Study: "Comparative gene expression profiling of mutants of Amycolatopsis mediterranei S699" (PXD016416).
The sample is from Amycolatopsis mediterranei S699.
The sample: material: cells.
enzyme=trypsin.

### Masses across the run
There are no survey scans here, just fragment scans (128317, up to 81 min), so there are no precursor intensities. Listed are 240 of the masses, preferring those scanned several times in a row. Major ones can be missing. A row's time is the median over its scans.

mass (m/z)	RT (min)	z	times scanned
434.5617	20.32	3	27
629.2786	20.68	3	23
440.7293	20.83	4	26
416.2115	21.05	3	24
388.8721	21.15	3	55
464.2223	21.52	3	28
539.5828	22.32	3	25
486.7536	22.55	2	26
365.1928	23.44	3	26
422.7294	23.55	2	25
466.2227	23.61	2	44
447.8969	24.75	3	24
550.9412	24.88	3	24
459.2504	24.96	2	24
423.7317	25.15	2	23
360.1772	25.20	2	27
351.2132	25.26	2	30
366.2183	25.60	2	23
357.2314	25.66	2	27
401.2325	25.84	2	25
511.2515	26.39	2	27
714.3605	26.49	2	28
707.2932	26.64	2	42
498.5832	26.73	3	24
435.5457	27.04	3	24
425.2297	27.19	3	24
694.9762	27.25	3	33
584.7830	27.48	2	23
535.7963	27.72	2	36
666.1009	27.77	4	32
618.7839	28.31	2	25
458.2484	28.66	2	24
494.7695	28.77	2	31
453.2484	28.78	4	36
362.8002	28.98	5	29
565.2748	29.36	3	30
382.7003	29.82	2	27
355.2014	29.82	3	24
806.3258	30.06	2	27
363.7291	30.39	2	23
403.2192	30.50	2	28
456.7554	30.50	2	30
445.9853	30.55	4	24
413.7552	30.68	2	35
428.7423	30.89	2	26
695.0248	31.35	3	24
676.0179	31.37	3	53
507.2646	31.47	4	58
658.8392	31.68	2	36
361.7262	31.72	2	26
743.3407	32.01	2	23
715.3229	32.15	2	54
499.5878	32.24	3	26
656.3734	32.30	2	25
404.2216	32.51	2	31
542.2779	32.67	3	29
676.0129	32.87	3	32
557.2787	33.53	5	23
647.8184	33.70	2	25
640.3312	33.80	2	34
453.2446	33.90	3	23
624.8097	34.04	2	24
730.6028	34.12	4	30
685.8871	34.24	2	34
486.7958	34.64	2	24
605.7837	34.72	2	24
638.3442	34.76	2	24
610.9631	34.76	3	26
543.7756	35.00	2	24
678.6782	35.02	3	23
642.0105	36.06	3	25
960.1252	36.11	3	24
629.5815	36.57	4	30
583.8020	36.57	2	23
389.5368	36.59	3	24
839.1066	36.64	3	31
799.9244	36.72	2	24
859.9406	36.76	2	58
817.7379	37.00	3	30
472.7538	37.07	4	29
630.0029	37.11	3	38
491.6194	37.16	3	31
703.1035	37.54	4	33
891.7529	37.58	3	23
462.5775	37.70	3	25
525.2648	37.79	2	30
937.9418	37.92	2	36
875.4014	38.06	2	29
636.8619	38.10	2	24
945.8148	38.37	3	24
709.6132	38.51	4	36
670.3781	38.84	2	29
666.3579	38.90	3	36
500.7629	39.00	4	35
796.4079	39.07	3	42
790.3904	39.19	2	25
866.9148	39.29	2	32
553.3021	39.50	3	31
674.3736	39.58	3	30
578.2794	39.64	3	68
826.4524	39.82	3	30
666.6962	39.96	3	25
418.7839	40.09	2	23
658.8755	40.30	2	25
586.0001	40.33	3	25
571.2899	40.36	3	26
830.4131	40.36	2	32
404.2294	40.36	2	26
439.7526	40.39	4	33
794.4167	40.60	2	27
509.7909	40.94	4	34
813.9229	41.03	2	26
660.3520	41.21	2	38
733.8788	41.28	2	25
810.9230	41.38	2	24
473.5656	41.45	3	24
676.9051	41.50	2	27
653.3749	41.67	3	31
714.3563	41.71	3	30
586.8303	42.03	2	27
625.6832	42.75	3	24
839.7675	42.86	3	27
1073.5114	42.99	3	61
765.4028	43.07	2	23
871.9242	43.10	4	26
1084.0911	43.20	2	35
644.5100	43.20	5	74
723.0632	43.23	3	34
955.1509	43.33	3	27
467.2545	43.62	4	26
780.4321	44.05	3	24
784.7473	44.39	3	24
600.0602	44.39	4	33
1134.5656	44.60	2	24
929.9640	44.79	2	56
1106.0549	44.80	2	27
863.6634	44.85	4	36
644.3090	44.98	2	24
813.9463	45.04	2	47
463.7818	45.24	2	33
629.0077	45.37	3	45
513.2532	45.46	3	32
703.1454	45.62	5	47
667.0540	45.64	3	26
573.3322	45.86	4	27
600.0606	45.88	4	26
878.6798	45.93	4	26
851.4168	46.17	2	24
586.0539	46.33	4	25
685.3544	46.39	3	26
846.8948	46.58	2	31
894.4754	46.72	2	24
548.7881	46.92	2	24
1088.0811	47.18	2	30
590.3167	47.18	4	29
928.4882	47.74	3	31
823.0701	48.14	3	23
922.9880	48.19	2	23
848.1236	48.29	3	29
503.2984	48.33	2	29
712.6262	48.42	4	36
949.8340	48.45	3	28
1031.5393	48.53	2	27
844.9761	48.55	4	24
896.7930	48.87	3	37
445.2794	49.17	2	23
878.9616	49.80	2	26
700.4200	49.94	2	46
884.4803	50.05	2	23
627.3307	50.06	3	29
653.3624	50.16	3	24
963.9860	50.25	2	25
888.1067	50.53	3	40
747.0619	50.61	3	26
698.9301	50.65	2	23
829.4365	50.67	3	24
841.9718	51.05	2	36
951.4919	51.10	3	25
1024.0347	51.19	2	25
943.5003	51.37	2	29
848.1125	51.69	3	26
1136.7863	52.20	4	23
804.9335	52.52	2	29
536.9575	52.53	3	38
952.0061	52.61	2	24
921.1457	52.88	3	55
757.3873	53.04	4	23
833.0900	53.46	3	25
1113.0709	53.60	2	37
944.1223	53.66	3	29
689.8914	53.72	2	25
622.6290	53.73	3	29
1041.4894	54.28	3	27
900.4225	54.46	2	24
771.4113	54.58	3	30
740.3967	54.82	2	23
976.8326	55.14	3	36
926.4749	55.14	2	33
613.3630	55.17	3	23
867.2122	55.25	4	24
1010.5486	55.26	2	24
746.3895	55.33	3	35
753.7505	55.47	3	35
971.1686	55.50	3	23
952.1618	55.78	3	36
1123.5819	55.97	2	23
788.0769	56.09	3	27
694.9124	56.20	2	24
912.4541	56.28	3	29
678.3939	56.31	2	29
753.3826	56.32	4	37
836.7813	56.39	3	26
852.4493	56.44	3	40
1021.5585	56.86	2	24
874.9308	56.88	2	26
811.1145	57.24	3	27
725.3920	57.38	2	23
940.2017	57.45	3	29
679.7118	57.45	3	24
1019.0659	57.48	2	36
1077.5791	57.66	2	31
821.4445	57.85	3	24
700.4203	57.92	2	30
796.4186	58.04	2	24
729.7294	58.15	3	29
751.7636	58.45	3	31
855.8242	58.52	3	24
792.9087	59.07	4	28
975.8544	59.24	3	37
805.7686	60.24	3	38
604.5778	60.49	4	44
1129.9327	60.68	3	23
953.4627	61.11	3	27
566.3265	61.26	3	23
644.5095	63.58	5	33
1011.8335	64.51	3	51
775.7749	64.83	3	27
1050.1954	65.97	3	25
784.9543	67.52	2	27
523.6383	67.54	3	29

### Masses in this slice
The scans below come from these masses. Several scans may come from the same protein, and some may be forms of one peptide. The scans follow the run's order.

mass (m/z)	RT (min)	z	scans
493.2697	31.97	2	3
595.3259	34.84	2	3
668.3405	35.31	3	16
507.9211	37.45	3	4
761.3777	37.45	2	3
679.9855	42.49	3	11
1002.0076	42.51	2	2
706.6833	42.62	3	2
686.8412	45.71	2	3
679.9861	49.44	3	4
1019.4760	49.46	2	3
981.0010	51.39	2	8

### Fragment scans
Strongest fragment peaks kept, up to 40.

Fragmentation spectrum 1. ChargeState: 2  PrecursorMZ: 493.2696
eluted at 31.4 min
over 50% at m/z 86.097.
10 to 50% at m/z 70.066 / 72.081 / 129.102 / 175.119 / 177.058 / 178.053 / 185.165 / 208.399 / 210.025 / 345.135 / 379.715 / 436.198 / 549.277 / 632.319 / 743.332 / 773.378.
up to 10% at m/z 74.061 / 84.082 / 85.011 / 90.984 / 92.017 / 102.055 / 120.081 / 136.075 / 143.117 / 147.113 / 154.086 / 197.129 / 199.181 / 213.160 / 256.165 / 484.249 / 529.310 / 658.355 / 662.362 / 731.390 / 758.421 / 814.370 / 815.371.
Peak assignments: {"70.07": "immonium P", "72.08": "immonium V", "86.10": "immonium L/I", "102.06": "immonium E", "175.12": "y1", "185.17": "a2", "213.16": "b2", "529.31": "y5", "658.36": "y6", "773.38": "y7"}
Suggested sequence: VIDESGIPR (98%)
Protein: Dihydrolipoyl dehydrogenase (RAM_11050, A0A9R0NU49)
Another precursor seems to contribute: EGRPSTDAILTC[+57.0215]R (3+), giving y3 436.20, y4 549.28, y5 662.36, b7 743.33, b8 814.37

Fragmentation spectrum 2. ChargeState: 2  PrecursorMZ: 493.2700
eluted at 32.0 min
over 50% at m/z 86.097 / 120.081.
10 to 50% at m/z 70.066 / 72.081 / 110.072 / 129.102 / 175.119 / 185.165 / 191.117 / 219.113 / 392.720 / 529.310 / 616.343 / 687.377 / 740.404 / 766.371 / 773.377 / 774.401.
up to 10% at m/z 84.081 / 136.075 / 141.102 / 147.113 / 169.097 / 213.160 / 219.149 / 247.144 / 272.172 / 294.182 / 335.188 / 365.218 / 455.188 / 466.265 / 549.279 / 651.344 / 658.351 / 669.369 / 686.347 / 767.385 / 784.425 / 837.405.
Same precursor as scan 1. Shared peaks include scan 1's b2, y1, y5, y6 and y7.
Peak assignments: {"70.07": "immonium P", "72.08": "immonium V", "86.10": "immonium L/I", "175.12": "y1", "185.17": "a2", "213.16": "b2", "272.17": "y2", "529.31": "y5", "658.35": "y6", "773.38": "y7"}
Suggested sequence: VIDESGIPR (99%)
Protein: Dihydrolipoyl dehydrogenase (RAM_11050, A0A9R0NU49)
Another precursor seems to contribute: FADNATAFK (2+), giving y1 147.11, b2 219.11, y2 294.18, y3 365.22, y4 466.27, y6 651.34, y7 766.37, y8 837.41

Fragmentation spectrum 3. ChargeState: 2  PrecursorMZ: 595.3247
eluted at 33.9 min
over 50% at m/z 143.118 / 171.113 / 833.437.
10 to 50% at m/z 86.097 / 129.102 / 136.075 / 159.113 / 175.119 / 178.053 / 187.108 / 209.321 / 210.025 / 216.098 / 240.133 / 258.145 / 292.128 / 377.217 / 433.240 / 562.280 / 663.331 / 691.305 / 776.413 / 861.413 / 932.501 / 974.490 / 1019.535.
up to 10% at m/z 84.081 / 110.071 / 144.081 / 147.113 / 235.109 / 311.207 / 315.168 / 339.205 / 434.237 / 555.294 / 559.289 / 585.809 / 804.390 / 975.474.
Peak assignments: {"84.08": "immonium K-17", "86.10": "immonium L/I", "129.10": "y1-18", "143.12": "a2", "147.11": "y1", "159.11": "int SV-28", "171.11": "b2", "187.11": "int SV", "216.10": "int SQ", "240.13": "b3-18", "258.15": "b3", "315.17": "int ASVG", "339.21": "b4-18", "433.24": "y4", "562.28": "y5", "663.33": "y6", "776.41": "y7", "833.44": "y8", "932.50": "y9", "1019.54": "y10"}
Suggested sequence: VASVGLTESQAK (99%)
Protein: Dihydrolipoyl dehydrogenase (RAM_11050, A0A9R0NU49)

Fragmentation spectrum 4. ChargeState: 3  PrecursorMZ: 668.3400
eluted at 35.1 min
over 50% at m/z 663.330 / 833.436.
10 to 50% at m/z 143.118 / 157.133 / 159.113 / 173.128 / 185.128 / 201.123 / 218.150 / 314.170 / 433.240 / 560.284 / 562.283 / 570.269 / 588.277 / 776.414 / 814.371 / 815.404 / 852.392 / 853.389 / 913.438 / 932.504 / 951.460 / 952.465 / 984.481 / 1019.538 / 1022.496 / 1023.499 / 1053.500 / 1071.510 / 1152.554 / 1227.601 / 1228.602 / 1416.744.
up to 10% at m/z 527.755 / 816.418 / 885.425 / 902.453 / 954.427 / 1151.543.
Compared with scan 3, this peptide measures about 813.36 Da heavier. Recurring here: scan 3's y4, y5, y6, y7, y8, y9 and y10. Moved by the same mass: scan 3's b2 to 984.48 (b9 here), b3 to 1071.51 (b10 here).
Peak assignments: {"173.13": "a2", "201.12": "b2", "218.15": "y2", "433.24": "y4", "560.28": "a5", "562.28": "y5", "570.27": "b5-18", "588.28": "b5", "663.33": "y6", "776.41": "y7", "814.37": "b7", "833.44": "y8", "913.44": "b8", "932.50": "y9", "952.47": "y18(2+)", "984.48": "b9", "1019.54": "y10", "1053.50": "b10-18", "1071.51": "b10", "1227.60": "b12", "1228.60": "b12 isotope"}
Suggested sequence: VTYSHPEVASVGLTESQAK (99%)
Protein: Dihydrolipoyl dehydrogenase (RAM_11050, A0A9R0NU49)

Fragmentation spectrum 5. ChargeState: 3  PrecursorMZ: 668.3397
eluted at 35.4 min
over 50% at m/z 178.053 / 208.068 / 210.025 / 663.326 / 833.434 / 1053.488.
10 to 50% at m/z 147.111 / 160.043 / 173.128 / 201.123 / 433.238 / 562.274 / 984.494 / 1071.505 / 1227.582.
The same precursor as scan 4 and at about the same time. Shared peaks include that scan's b2, b9, b10, b12, y4, y5, y6 and y8.
Peak assignments: {"147.11": "y1", "173.13": "a2", "201.12": "b2", "433.24": "y4", "562.27": "y5", "663.33": "y6", "833.43": "y8", "984.49": "b9", "1053.49": "b10-18", "1071.51": "b10", "1227.58": "b12"}
Suggested sequence: VTYSHPEVASVGLTESQAK (99%)
Protein: Dihydrolipoyl dehydrogenase (RAM_11050, A0A9R0NU49)

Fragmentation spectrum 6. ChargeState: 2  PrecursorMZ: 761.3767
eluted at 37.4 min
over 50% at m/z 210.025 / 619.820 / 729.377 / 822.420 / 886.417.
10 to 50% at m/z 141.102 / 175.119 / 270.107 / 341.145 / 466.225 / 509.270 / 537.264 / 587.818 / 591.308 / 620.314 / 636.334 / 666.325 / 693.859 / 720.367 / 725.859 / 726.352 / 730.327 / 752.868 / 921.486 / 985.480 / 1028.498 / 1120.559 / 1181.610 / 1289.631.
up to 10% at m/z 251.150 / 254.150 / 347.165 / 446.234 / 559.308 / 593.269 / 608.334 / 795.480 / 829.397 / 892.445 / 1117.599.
Peak assignments: {"141.10": "a2", "175.12": "y1", "254.15": "int GPV", "270.11": "int PDG", "341.15": "b4", "347.17": "y3", "446.23": "y4", "466.23": "int PDGPV", "509.27": "a6", "537.26": "b6", "559.31": "y11-64(2+)", "587.82": "y12-64(2+)", "591.31": "y11(2+)", "593.27": "y5", "619.82": "y12(2+)", "636.33": "b7", "693.86": "y14-64(2+)", "725.86": "y14(2+)", "729.38": "precursor-64(2+)", "730.33": "y6", "752.87": "precursor-17(2+)", "822.42": "y8-64", "829.40": "y7", "886.42": "y8", "921.49": "y9-64", "985.48": "y9", "1181.61": "y11"}
Suggested sequence: APDGPVVGVHM[+15.9949]VGDR (99%)
Protein: Dihydrolipoyl dehydrogenase (RAM_11050, A0A9R0NU49)

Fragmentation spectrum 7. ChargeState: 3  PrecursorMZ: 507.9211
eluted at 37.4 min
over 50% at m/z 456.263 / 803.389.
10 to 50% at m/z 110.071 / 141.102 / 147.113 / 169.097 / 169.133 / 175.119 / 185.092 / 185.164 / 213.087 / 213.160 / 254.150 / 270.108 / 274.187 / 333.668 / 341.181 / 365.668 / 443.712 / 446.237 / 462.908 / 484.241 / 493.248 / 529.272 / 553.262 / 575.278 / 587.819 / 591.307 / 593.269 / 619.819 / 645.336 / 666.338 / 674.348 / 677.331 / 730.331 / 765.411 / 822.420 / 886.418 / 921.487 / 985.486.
Same neutral mass as scan 6, in a different charge state and at about the same time. Shared peaks include that scan's y1, y4, y5, y6, y8, y9, y11(2+) and y12(2+).
Peak assignments: {"110.07": "immonium H", "141.10": "a2", "169.10": "b2", "175.12": "y1", "254.15": "int GPV", "270.11": "int PDG", "333.67": "y6-64(2+)", "365.67": "y6(2+)", "443.71": "y8(2+)", "446.24": "y4", "484.24": "y9-18(2+)", "493.25": "y9(2+)", "529.27": "y5-64", "587.82": "y12-64(2+)", "591.31": "y11(2+)", "593.27": "y5", "619.82": "y12(2+)", "645.34": "y13-64(2+)", "677.33": "y13(2+)", "730.33": "y6", "822.42": "y8-64", "886.42": "y8", "921.49": "y9-64", "985.49": "y9"}
Suggested sequence: APDGPVVGVHM[+15.9949]VGDR (99%)
Protein: Dihydrolipoyl dehydrogenase (RAM_11050, A0A9R0NU49)

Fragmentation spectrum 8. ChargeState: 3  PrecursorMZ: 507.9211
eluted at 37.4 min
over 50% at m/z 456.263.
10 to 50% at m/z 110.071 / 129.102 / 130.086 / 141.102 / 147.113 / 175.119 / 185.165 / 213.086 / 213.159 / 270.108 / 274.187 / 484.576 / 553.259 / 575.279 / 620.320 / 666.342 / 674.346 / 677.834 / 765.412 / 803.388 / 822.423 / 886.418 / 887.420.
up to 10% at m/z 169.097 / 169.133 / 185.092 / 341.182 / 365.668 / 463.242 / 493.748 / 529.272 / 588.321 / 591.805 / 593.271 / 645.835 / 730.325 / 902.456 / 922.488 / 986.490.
The same precursor as scan 7 and at about the same time. Recurring here: scan 7's b2, y1, y5, y6, y6(2+) and y8.
Peak assignments: {"110.07": "immonium H", "141.10": "a2", "169.10": "b2", "175.12": "y1", "365.67": "y6(2+)", "529.27": "y5-64", "593.27": "y5", "730.33": "y6", "822.42": "y8-64", "886.42": "y8"}
Suggested sequence: APDGPVVGVHM[+15.9949]VGDR (90%)
Protein: Dihydrolipoyl dehydrogenase (RAM_11050, A0A9R0NU49)

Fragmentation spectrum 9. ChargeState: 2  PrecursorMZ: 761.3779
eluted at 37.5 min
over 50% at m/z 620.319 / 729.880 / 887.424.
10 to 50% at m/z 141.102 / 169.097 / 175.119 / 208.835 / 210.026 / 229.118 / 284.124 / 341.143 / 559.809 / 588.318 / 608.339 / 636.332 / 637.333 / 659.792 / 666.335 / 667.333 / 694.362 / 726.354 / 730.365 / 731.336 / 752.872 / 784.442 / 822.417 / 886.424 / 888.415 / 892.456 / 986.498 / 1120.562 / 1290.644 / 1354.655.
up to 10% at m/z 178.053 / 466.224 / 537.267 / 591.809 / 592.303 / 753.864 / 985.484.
The same neutral mass as scan 7, in a different charge state and at about the same time. Recurring here: that scan's b2, y1, y8 and y9.
Peak assignments: {"141.10": "a2", "169.10": "b2", "175.12": "y1", "284.12": "b3", "341.14": "b4", "537.27": "b6", "608.34": "a7", "636.33": "b7", "666.34": "y6-64", "752.87": "precursor-17(2+)", "822.42": "y8-64", "886.42": "y8", "985.48": "y9"}
Suggested sequence: APDGPVVGVHM[+15.9949]VGDR (90%)
Protein: Dihydrolipoyl dehydrogenase (RAM_11050, A0A9R0NU49)

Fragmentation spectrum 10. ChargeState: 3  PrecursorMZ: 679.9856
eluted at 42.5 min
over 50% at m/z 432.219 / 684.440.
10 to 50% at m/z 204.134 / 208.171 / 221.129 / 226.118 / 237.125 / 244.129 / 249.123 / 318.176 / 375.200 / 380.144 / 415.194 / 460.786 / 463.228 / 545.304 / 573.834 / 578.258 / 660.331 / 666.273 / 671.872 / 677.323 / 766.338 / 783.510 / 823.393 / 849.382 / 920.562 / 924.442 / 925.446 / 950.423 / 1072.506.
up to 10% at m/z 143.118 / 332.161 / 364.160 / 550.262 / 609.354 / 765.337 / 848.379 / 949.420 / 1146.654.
Peak assignments: {"204.13": "y2", "221.13": "int TF-28", "226.12": "b2-18", "244.13": "b2", "249.12": "int TF", "318.18": "y3", "375.20": "y4", "380.14": "int TYD", "415.19": "y5-17", "432.22": "y5", "545.30": "y6", "660.33": "y7", "666.27": "b6", "765.34": "b7", "823.39": "y8", "848.38": "b8-18", "924.44": "y9", "949.42": "b9-18"}
Suggested sequence: DKYGSDVTTFTYDLGGNGK (99%)
Protein: Dihydrolipoyl dehydrogenase (RAM_11050, A0A9R0NU49)

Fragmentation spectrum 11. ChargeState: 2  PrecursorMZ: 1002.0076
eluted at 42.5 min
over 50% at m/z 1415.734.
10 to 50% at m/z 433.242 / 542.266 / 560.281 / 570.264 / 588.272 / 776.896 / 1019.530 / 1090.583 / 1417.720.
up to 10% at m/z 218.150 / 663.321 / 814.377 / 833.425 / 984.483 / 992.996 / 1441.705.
Same neutral mass as scan 4, at another charge, but 7 min later. Shared peaks include scan 4's b5, b7, b9, y2, y4, y6, y8 and y10.
Peak assignments: {"218.15": "y2", "433.24": "y4", "560.28": "a5", "570.26": "b5-18", "588.27": "b5", "663.32": "y6", "776.90": "y15(2+)", "814.38": "b7", "833.43": "y8", "984.48": "b9", "993.00": "precursor-18(2+)", "1019.53": "y10", "1090.58": "y11", "1415.73": "y14", "1441.71": "b14"}
Suggested sequence: VTYSHPEVASVGLTESQAK (99%)
Protein: Dihydrolipoyl dehydrogenase (RAM_11050, A0A9R0NU49)

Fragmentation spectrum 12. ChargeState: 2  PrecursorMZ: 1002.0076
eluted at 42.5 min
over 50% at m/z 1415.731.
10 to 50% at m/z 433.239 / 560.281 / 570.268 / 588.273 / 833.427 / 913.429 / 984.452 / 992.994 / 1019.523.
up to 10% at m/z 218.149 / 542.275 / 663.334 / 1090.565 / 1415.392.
The same precursor as scan 11 and at about the same time. Shared peaks include that scan's b5, y2, y4, y6, y8, y10, y11 and y14.
Peak assignments: {"218.15": "y2", "433.24": "y4", "560.28": "a5", "570.27": "b5-18", "588.27": "b5", "663.33": "y6", "833.43": "y8", "913.43": "b8", "984.45": "b9", "992.99": "precursor-18(2+)", "1019.52": "y10", "1090.57": "y11", "1415.73": "y14"}
Suggested sequence: VTYSHPEVASVGLTESQAK (90%)
Protein: Dihydrolipoyl dehydrogenase (RAM_11050, A0A9R0NU49)

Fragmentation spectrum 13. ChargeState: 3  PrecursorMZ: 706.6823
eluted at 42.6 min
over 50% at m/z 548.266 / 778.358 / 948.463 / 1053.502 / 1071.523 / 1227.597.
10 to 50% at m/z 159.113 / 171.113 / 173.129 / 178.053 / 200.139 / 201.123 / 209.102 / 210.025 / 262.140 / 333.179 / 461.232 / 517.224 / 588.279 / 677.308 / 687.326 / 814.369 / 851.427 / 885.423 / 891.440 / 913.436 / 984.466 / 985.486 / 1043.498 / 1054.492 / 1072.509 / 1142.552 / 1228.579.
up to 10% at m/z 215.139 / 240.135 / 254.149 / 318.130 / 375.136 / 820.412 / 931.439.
Relative to scan 11, the neutral mass is about 115.02 Da heavier. Recurring here: that scan's b5, b7 and b9. Shifted by that mass: scan 11's y2 to 333.18 (y3 here), y4 to 548.27 (y5 here), y6 to 778.36 (y7 here), y8 to 948.46 (y9 here).
Peak assignments: {"171.11": "int VA", "173.13": "a2", "200.14": "int AK", "201.12": "b2", "215.14": "int LT", "262.14": "y2", "318.13": "int TES", "333.18": "y3", "461.23": "y4", "548.27": "y5", "588.28": "b5", "677.31": "y6", "778.36": "y7", "814.37": "b7", "820.41": "b16-18(2+)", "891.44": "y8", "913.44": "b8", "931.44": "y9-17", "948.46": "y9", "984.47": "b9", "1053.50": "b10-18", "1071.52": "b10", "1227.60": "b12"}
Suggested sequence: VTYSHPEVASVGLTESQAKD (99%)
Protein: Dihydrolipoyl dehydrogenase (RAM_11050, A0A9R0NU49)

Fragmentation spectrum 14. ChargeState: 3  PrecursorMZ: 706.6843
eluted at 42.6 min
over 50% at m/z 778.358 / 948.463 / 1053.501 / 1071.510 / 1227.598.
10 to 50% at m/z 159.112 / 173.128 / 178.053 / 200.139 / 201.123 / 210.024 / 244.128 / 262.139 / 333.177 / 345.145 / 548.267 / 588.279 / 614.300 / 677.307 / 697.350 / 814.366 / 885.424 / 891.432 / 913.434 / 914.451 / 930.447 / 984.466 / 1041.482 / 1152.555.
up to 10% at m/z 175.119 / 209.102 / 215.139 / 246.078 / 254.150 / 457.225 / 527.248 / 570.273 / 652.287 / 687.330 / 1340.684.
Same precursor as scan 13 and at about the same time. Recurring here: scan 13's b12, y2, y3, y5, y6, y7, y8 and y9.
Peak assignments: {"173.13": "a2", "200.14": "int AK", "201.12": "b2", "215.14": "int LT", "244.13": "y2-18", "262.14": "y2", "333.18": "y3", "457.23": "b8(2+)", "527.25": "b10-18(2+)", "548.27": "y5", "570.27": "b5-18", "588.28": "b5", "614.30": "b12(2+)", "677.31": "y6", "778.36": "y7", "814.37": "b7", "891.43": "y8", "913.43": "b8", "930.45": "y9-18", "948.46": "y9", "984.47": "b9", "1053.50": "b10-18", "1071.51": "b10", "1152.56": "b11-18", "1227.60": "b12", "1340.68": "b13"}
Suggested sequence: VTYSHPEVASVGLTESQAKD (99%)
Protein: Dihydrolipoyl dehydrogenase (RAM_11050, A0A9R0NU49)

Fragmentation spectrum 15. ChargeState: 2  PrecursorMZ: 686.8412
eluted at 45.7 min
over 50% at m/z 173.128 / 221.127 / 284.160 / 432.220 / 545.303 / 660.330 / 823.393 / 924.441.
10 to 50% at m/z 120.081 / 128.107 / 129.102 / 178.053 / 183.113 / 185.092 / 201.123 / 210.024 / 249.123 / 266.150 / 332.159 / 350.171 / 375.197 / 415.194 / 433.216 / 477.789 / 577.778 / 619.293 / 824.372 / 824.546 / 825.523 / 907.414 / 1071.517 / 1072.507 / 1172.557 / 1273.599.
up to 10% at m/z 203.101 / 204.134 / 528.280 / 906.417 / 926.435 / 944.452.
Relative to scan 10, the neutral mass is about 665.27 Da lighter. Recurring here: scan 10's y2, y4, y5, y6, y7, y8 and y9.
Peak assignments: {"120.08": "immonium F", "129.10": "y1-18", "173.13": "a2", "183.11": "b2-18", "185.09": "int TT-18", "201.12": "b2", "203.10": "int TT", "204.13": "y2", "221.13": "int TF-28", "249.12": "int TF", "284.16": "b3-18", "332.16": "int TTF-18", "350.17": "int TTF", "375.20": "y4", "415.19": "y5-17", "432.22": "y5", "528.28": "y6-17", "545.30": "y6", "577.78": "y11-18(2+)", "660.33": "y7", "823.39": "y8", "907.41": "y9-17", "924.44": "y9", "1071.52": "y10", "1172.56": "y11", "1273.60": "y12"}
Suggested sequence: VTTFTYDLGGNGK (99%)
Protein: Dihydrolipoyl dehydrogenase (RAM_11050, A0A9R0NU49)

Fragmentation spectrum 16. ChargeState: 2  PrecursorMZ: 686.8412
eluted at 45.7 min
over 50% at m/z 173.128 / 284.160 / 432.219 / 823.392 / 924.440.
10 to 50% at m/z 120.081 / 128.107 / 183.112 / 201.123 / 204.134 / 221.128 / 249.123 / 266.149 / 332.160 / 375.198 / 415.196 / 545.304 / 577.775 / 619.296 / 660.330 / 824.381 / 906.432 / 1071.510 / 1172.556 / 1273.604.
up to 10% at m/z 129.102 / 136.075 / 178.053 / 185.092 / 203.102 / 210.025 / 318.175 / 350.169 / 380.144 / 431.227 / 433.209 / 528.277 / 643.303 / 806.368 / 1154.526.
The same precursor as scan 15 and at about the same time. Recurring here: scan 15's y5, y6, y7, y8, y9, y10, y11 and y12.
Peak assignments: {"120.08": "immonium F", "129.10": "y1-18", "136.08": "immonium Y", "173.13": "a2", "183.11": "b2-18", "185.09": "int TT-18", "201.12": "b2", "203.10": "int TT", "204.13": "y2", "221.13": "int TF-28", "249.12": "int TF", "284.16": "b3-18", "318.18": "y3", "332.16": "int TTF-18", "350.17": "int TTF", "375.20": "y4", "380.14": "int TYD", "415.20": "y5-17", "431.23": "b4-18", "432.22": "y5", "528.28": "y6-17", "545.30": "y6", "577.78": "y11-18(2+)", "643.30": "y7-17", "660.33": "y7", "806.37": "y8-17", "823.39": "y8", "906.43": "y9-18", "924.44": "y9", "1071.51": "y10", "1172.56": "y11", "1273.60": "y12"}
Suggested sequence: VTTFTYDLGGNGK (99%)
Protein: Dihydrolipoyl dehydrogenase (RAM_11050, A0A9R0NU49)

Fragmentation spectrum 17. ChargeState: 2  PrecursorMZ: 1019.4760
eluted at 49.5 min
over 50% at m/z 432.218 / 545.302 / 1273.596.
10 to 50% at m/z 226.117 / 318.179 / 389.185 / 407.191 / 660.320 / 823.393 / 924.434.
Same neutral mass as scan 10, in a different charge state, but 7 min later. Recurring here: scan 10's y3, y5, y6, y7, y8 and y9.
Peak assignments: {"226.12": "b2-18", "318.18": "y3", "389.19": "b3-18", "407.19": "b3", "432.22": "y5", "545.30": "y6", "660.32": "y7", "823.39": "y8", "924.43": "y9", "1273.60": "y12"}
Suggested sequence: DKYGSDVTTFTYDLGGNGK (90%)
Protein: Dihydrolipoyl dehydrogenase (RAM_11050, A0A9R0NU49)

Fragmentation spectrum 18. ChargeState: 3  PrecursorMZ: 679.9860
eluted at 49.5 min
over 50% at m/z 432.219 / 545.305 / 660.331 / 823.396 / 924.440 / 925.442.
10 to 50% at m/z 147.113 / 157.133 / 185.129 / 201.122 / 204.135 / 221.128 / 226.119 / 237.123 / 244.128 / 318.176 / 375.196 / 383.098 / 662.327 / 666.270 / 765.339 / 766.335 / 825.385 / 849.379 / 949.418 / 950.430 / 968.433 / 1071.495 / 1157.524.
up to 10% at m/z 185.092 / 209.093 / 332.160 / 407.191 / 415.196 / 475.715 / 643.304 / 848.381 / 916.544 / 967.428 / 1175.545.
Same precursor as scan 10, but 7 min later. The peaks in common include scan 10's y2, y3, y4, y5, y6, y7, y8 and y9.
Peak assignments: {"147.11": "y1", "201.12": "int VT", "204.14": "y2", "226.12": "b2-18", "244.13": "b2", "318.18": "y3", "375.20": "y4", "407.19": "b3", "415.20": "y5-17", "432.22": "y5", "475.72": "b9-17(2+)", "545.31": "y6", "643.30": "y7-17", "660.33": "y7", "666.27": "b6", "765.34": "b7", "823.40": "y8", "848.38": "b8-18", "924.44": "y9", "925.44": "y9 isotope", "949.42": "b9-18", "967.43": "b9", "1071.50": "y10"}
Suggested sequence: DKYGSDVTTFTYDLGGNGK (99%)
Protein: Dihydrolipoyl dehydrogenase (RAM_11050, A0A9R0NU49)

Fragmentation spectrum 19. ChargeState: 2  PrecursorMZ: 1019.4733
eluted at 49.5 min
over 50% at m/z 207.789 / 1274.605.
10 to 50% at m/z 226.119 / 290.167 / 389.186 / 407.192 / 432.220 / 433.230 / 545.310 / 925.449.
The same neutral mass as scan 18, at another charge and at about the same time. Recurring here: scan 18's b3, y5 and y6.
Peak assignments: {"226.12": "b2-18", "389.19": "b3-18", "407.19": "b3", "432.22": "y5", "545.31": "y6"}
Suggested sequence: DKYGSDVTTFTYDLGGNGK (60%)
Protein: Dihydrolipoyl dehydrogenase (RAM_11050, A0A9R0NU49), if the peptide is right

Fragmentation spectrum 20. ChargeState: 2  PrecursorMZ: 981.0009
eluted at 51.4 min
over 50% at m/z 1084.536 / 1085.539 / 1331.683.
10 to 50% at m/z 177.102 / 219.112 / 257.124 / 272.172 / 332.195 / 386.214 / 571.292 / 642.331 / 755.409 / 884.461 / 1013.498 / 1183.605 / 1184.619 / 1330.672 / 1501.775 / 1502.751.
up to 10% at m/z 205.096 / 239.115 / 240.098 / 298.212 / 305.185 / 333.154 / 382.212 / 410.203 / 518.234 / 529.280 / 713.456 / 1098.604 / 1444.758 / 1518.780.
Peak assignments: {"177.10": "a2", "205.10": "b2", "257.12": "int QQ", "272.17": "y2", "333.15": "b3", "386.21": "y3", "518.23": "b5", "571.29": "y5", "642.33": "y6", "755.41": "y7", "884.46": "y8", "1013.50": "y9", "1084.54": "y10", "1085.54": "y10 isotope", "1183.61": "y11", "1330.67": "y12"}
Suggested sequence: GFQQGIFVAEEIAGQNPR (99%)
Protein: Dihydrolipoyl dehydrogenase (RAM_11050, A0A9R0NU49)

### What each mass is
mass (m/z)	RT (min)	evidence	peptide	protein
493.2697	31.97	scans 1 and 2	VIDESGIPR	Dihydrolipoyl dehydrogenase (A0A9R0NU49)
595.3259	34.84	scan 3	VASVGLTESQAK	Dihydrolipoyl dehydrogenase (A0A9R0NU49)
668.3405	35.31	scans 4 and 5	VTYSHPEVASVGLTESQAK	Dihydrolipoyl dehydrogenase (A0A9R0NU49)
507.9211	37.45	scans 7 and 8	APDGPVVGVHM[+15.9949]VGDR	Dihydrolipoyl dehydrogenase (A0A9R0NU49)
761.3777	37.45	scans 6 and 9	APDGPVVGVHM[+15.9949]VGDR	Dihydrolipoyl dehydrogenase (A0A9R0NU49)
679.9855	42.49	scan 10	DKYGSDVTTFTYDLGGNGK	Dihydrolipoyl dehydrogenase (A0A9R0NU49)
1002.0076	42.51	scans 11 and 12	VTYSHPEVASVGLTESQAK	Dihydrolipoyl dehydrogenase (A0A9R0NU49)
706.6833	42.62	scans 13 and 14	VTYSHPEVASVGLTESQAKD	Dihydrolipoyl dehydrogenase (A0A9R0NU49)
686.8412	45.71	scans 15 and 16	VTTFTYDLGGNGK	Dihydrolipoyl dehydrogenase (A0A9R0NU49)
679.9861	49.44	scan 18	DKYGSDVTTFTYDLGGNGK	Dihydrolipoyl dehydrogenase (A0A9R0NU49)
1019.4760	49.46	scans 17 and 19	DKYGSDVTTFTYDLGGNGK	Dihydrolipoyl dehydrogenase (A0A9R0NU49)
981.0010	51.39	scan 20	GFQQGIFVAEEIAGQNPR	Dihydrolipoyl dehydrogenase (A0A9R0NU49)

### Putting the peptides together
- Scans 1, 2, 3, 4, 5, 6, 7, 8, 9, 10, 11, 12, 13, 14, 15, 16, 17, 18 and 20: 8 peptides of Dihydrolipoyl dehydrogenase (RAM_11050, A0A9R0NU49). These scans cover residues 313-377 and 392-406 of its 457 residues. Scan 19 may belong here too.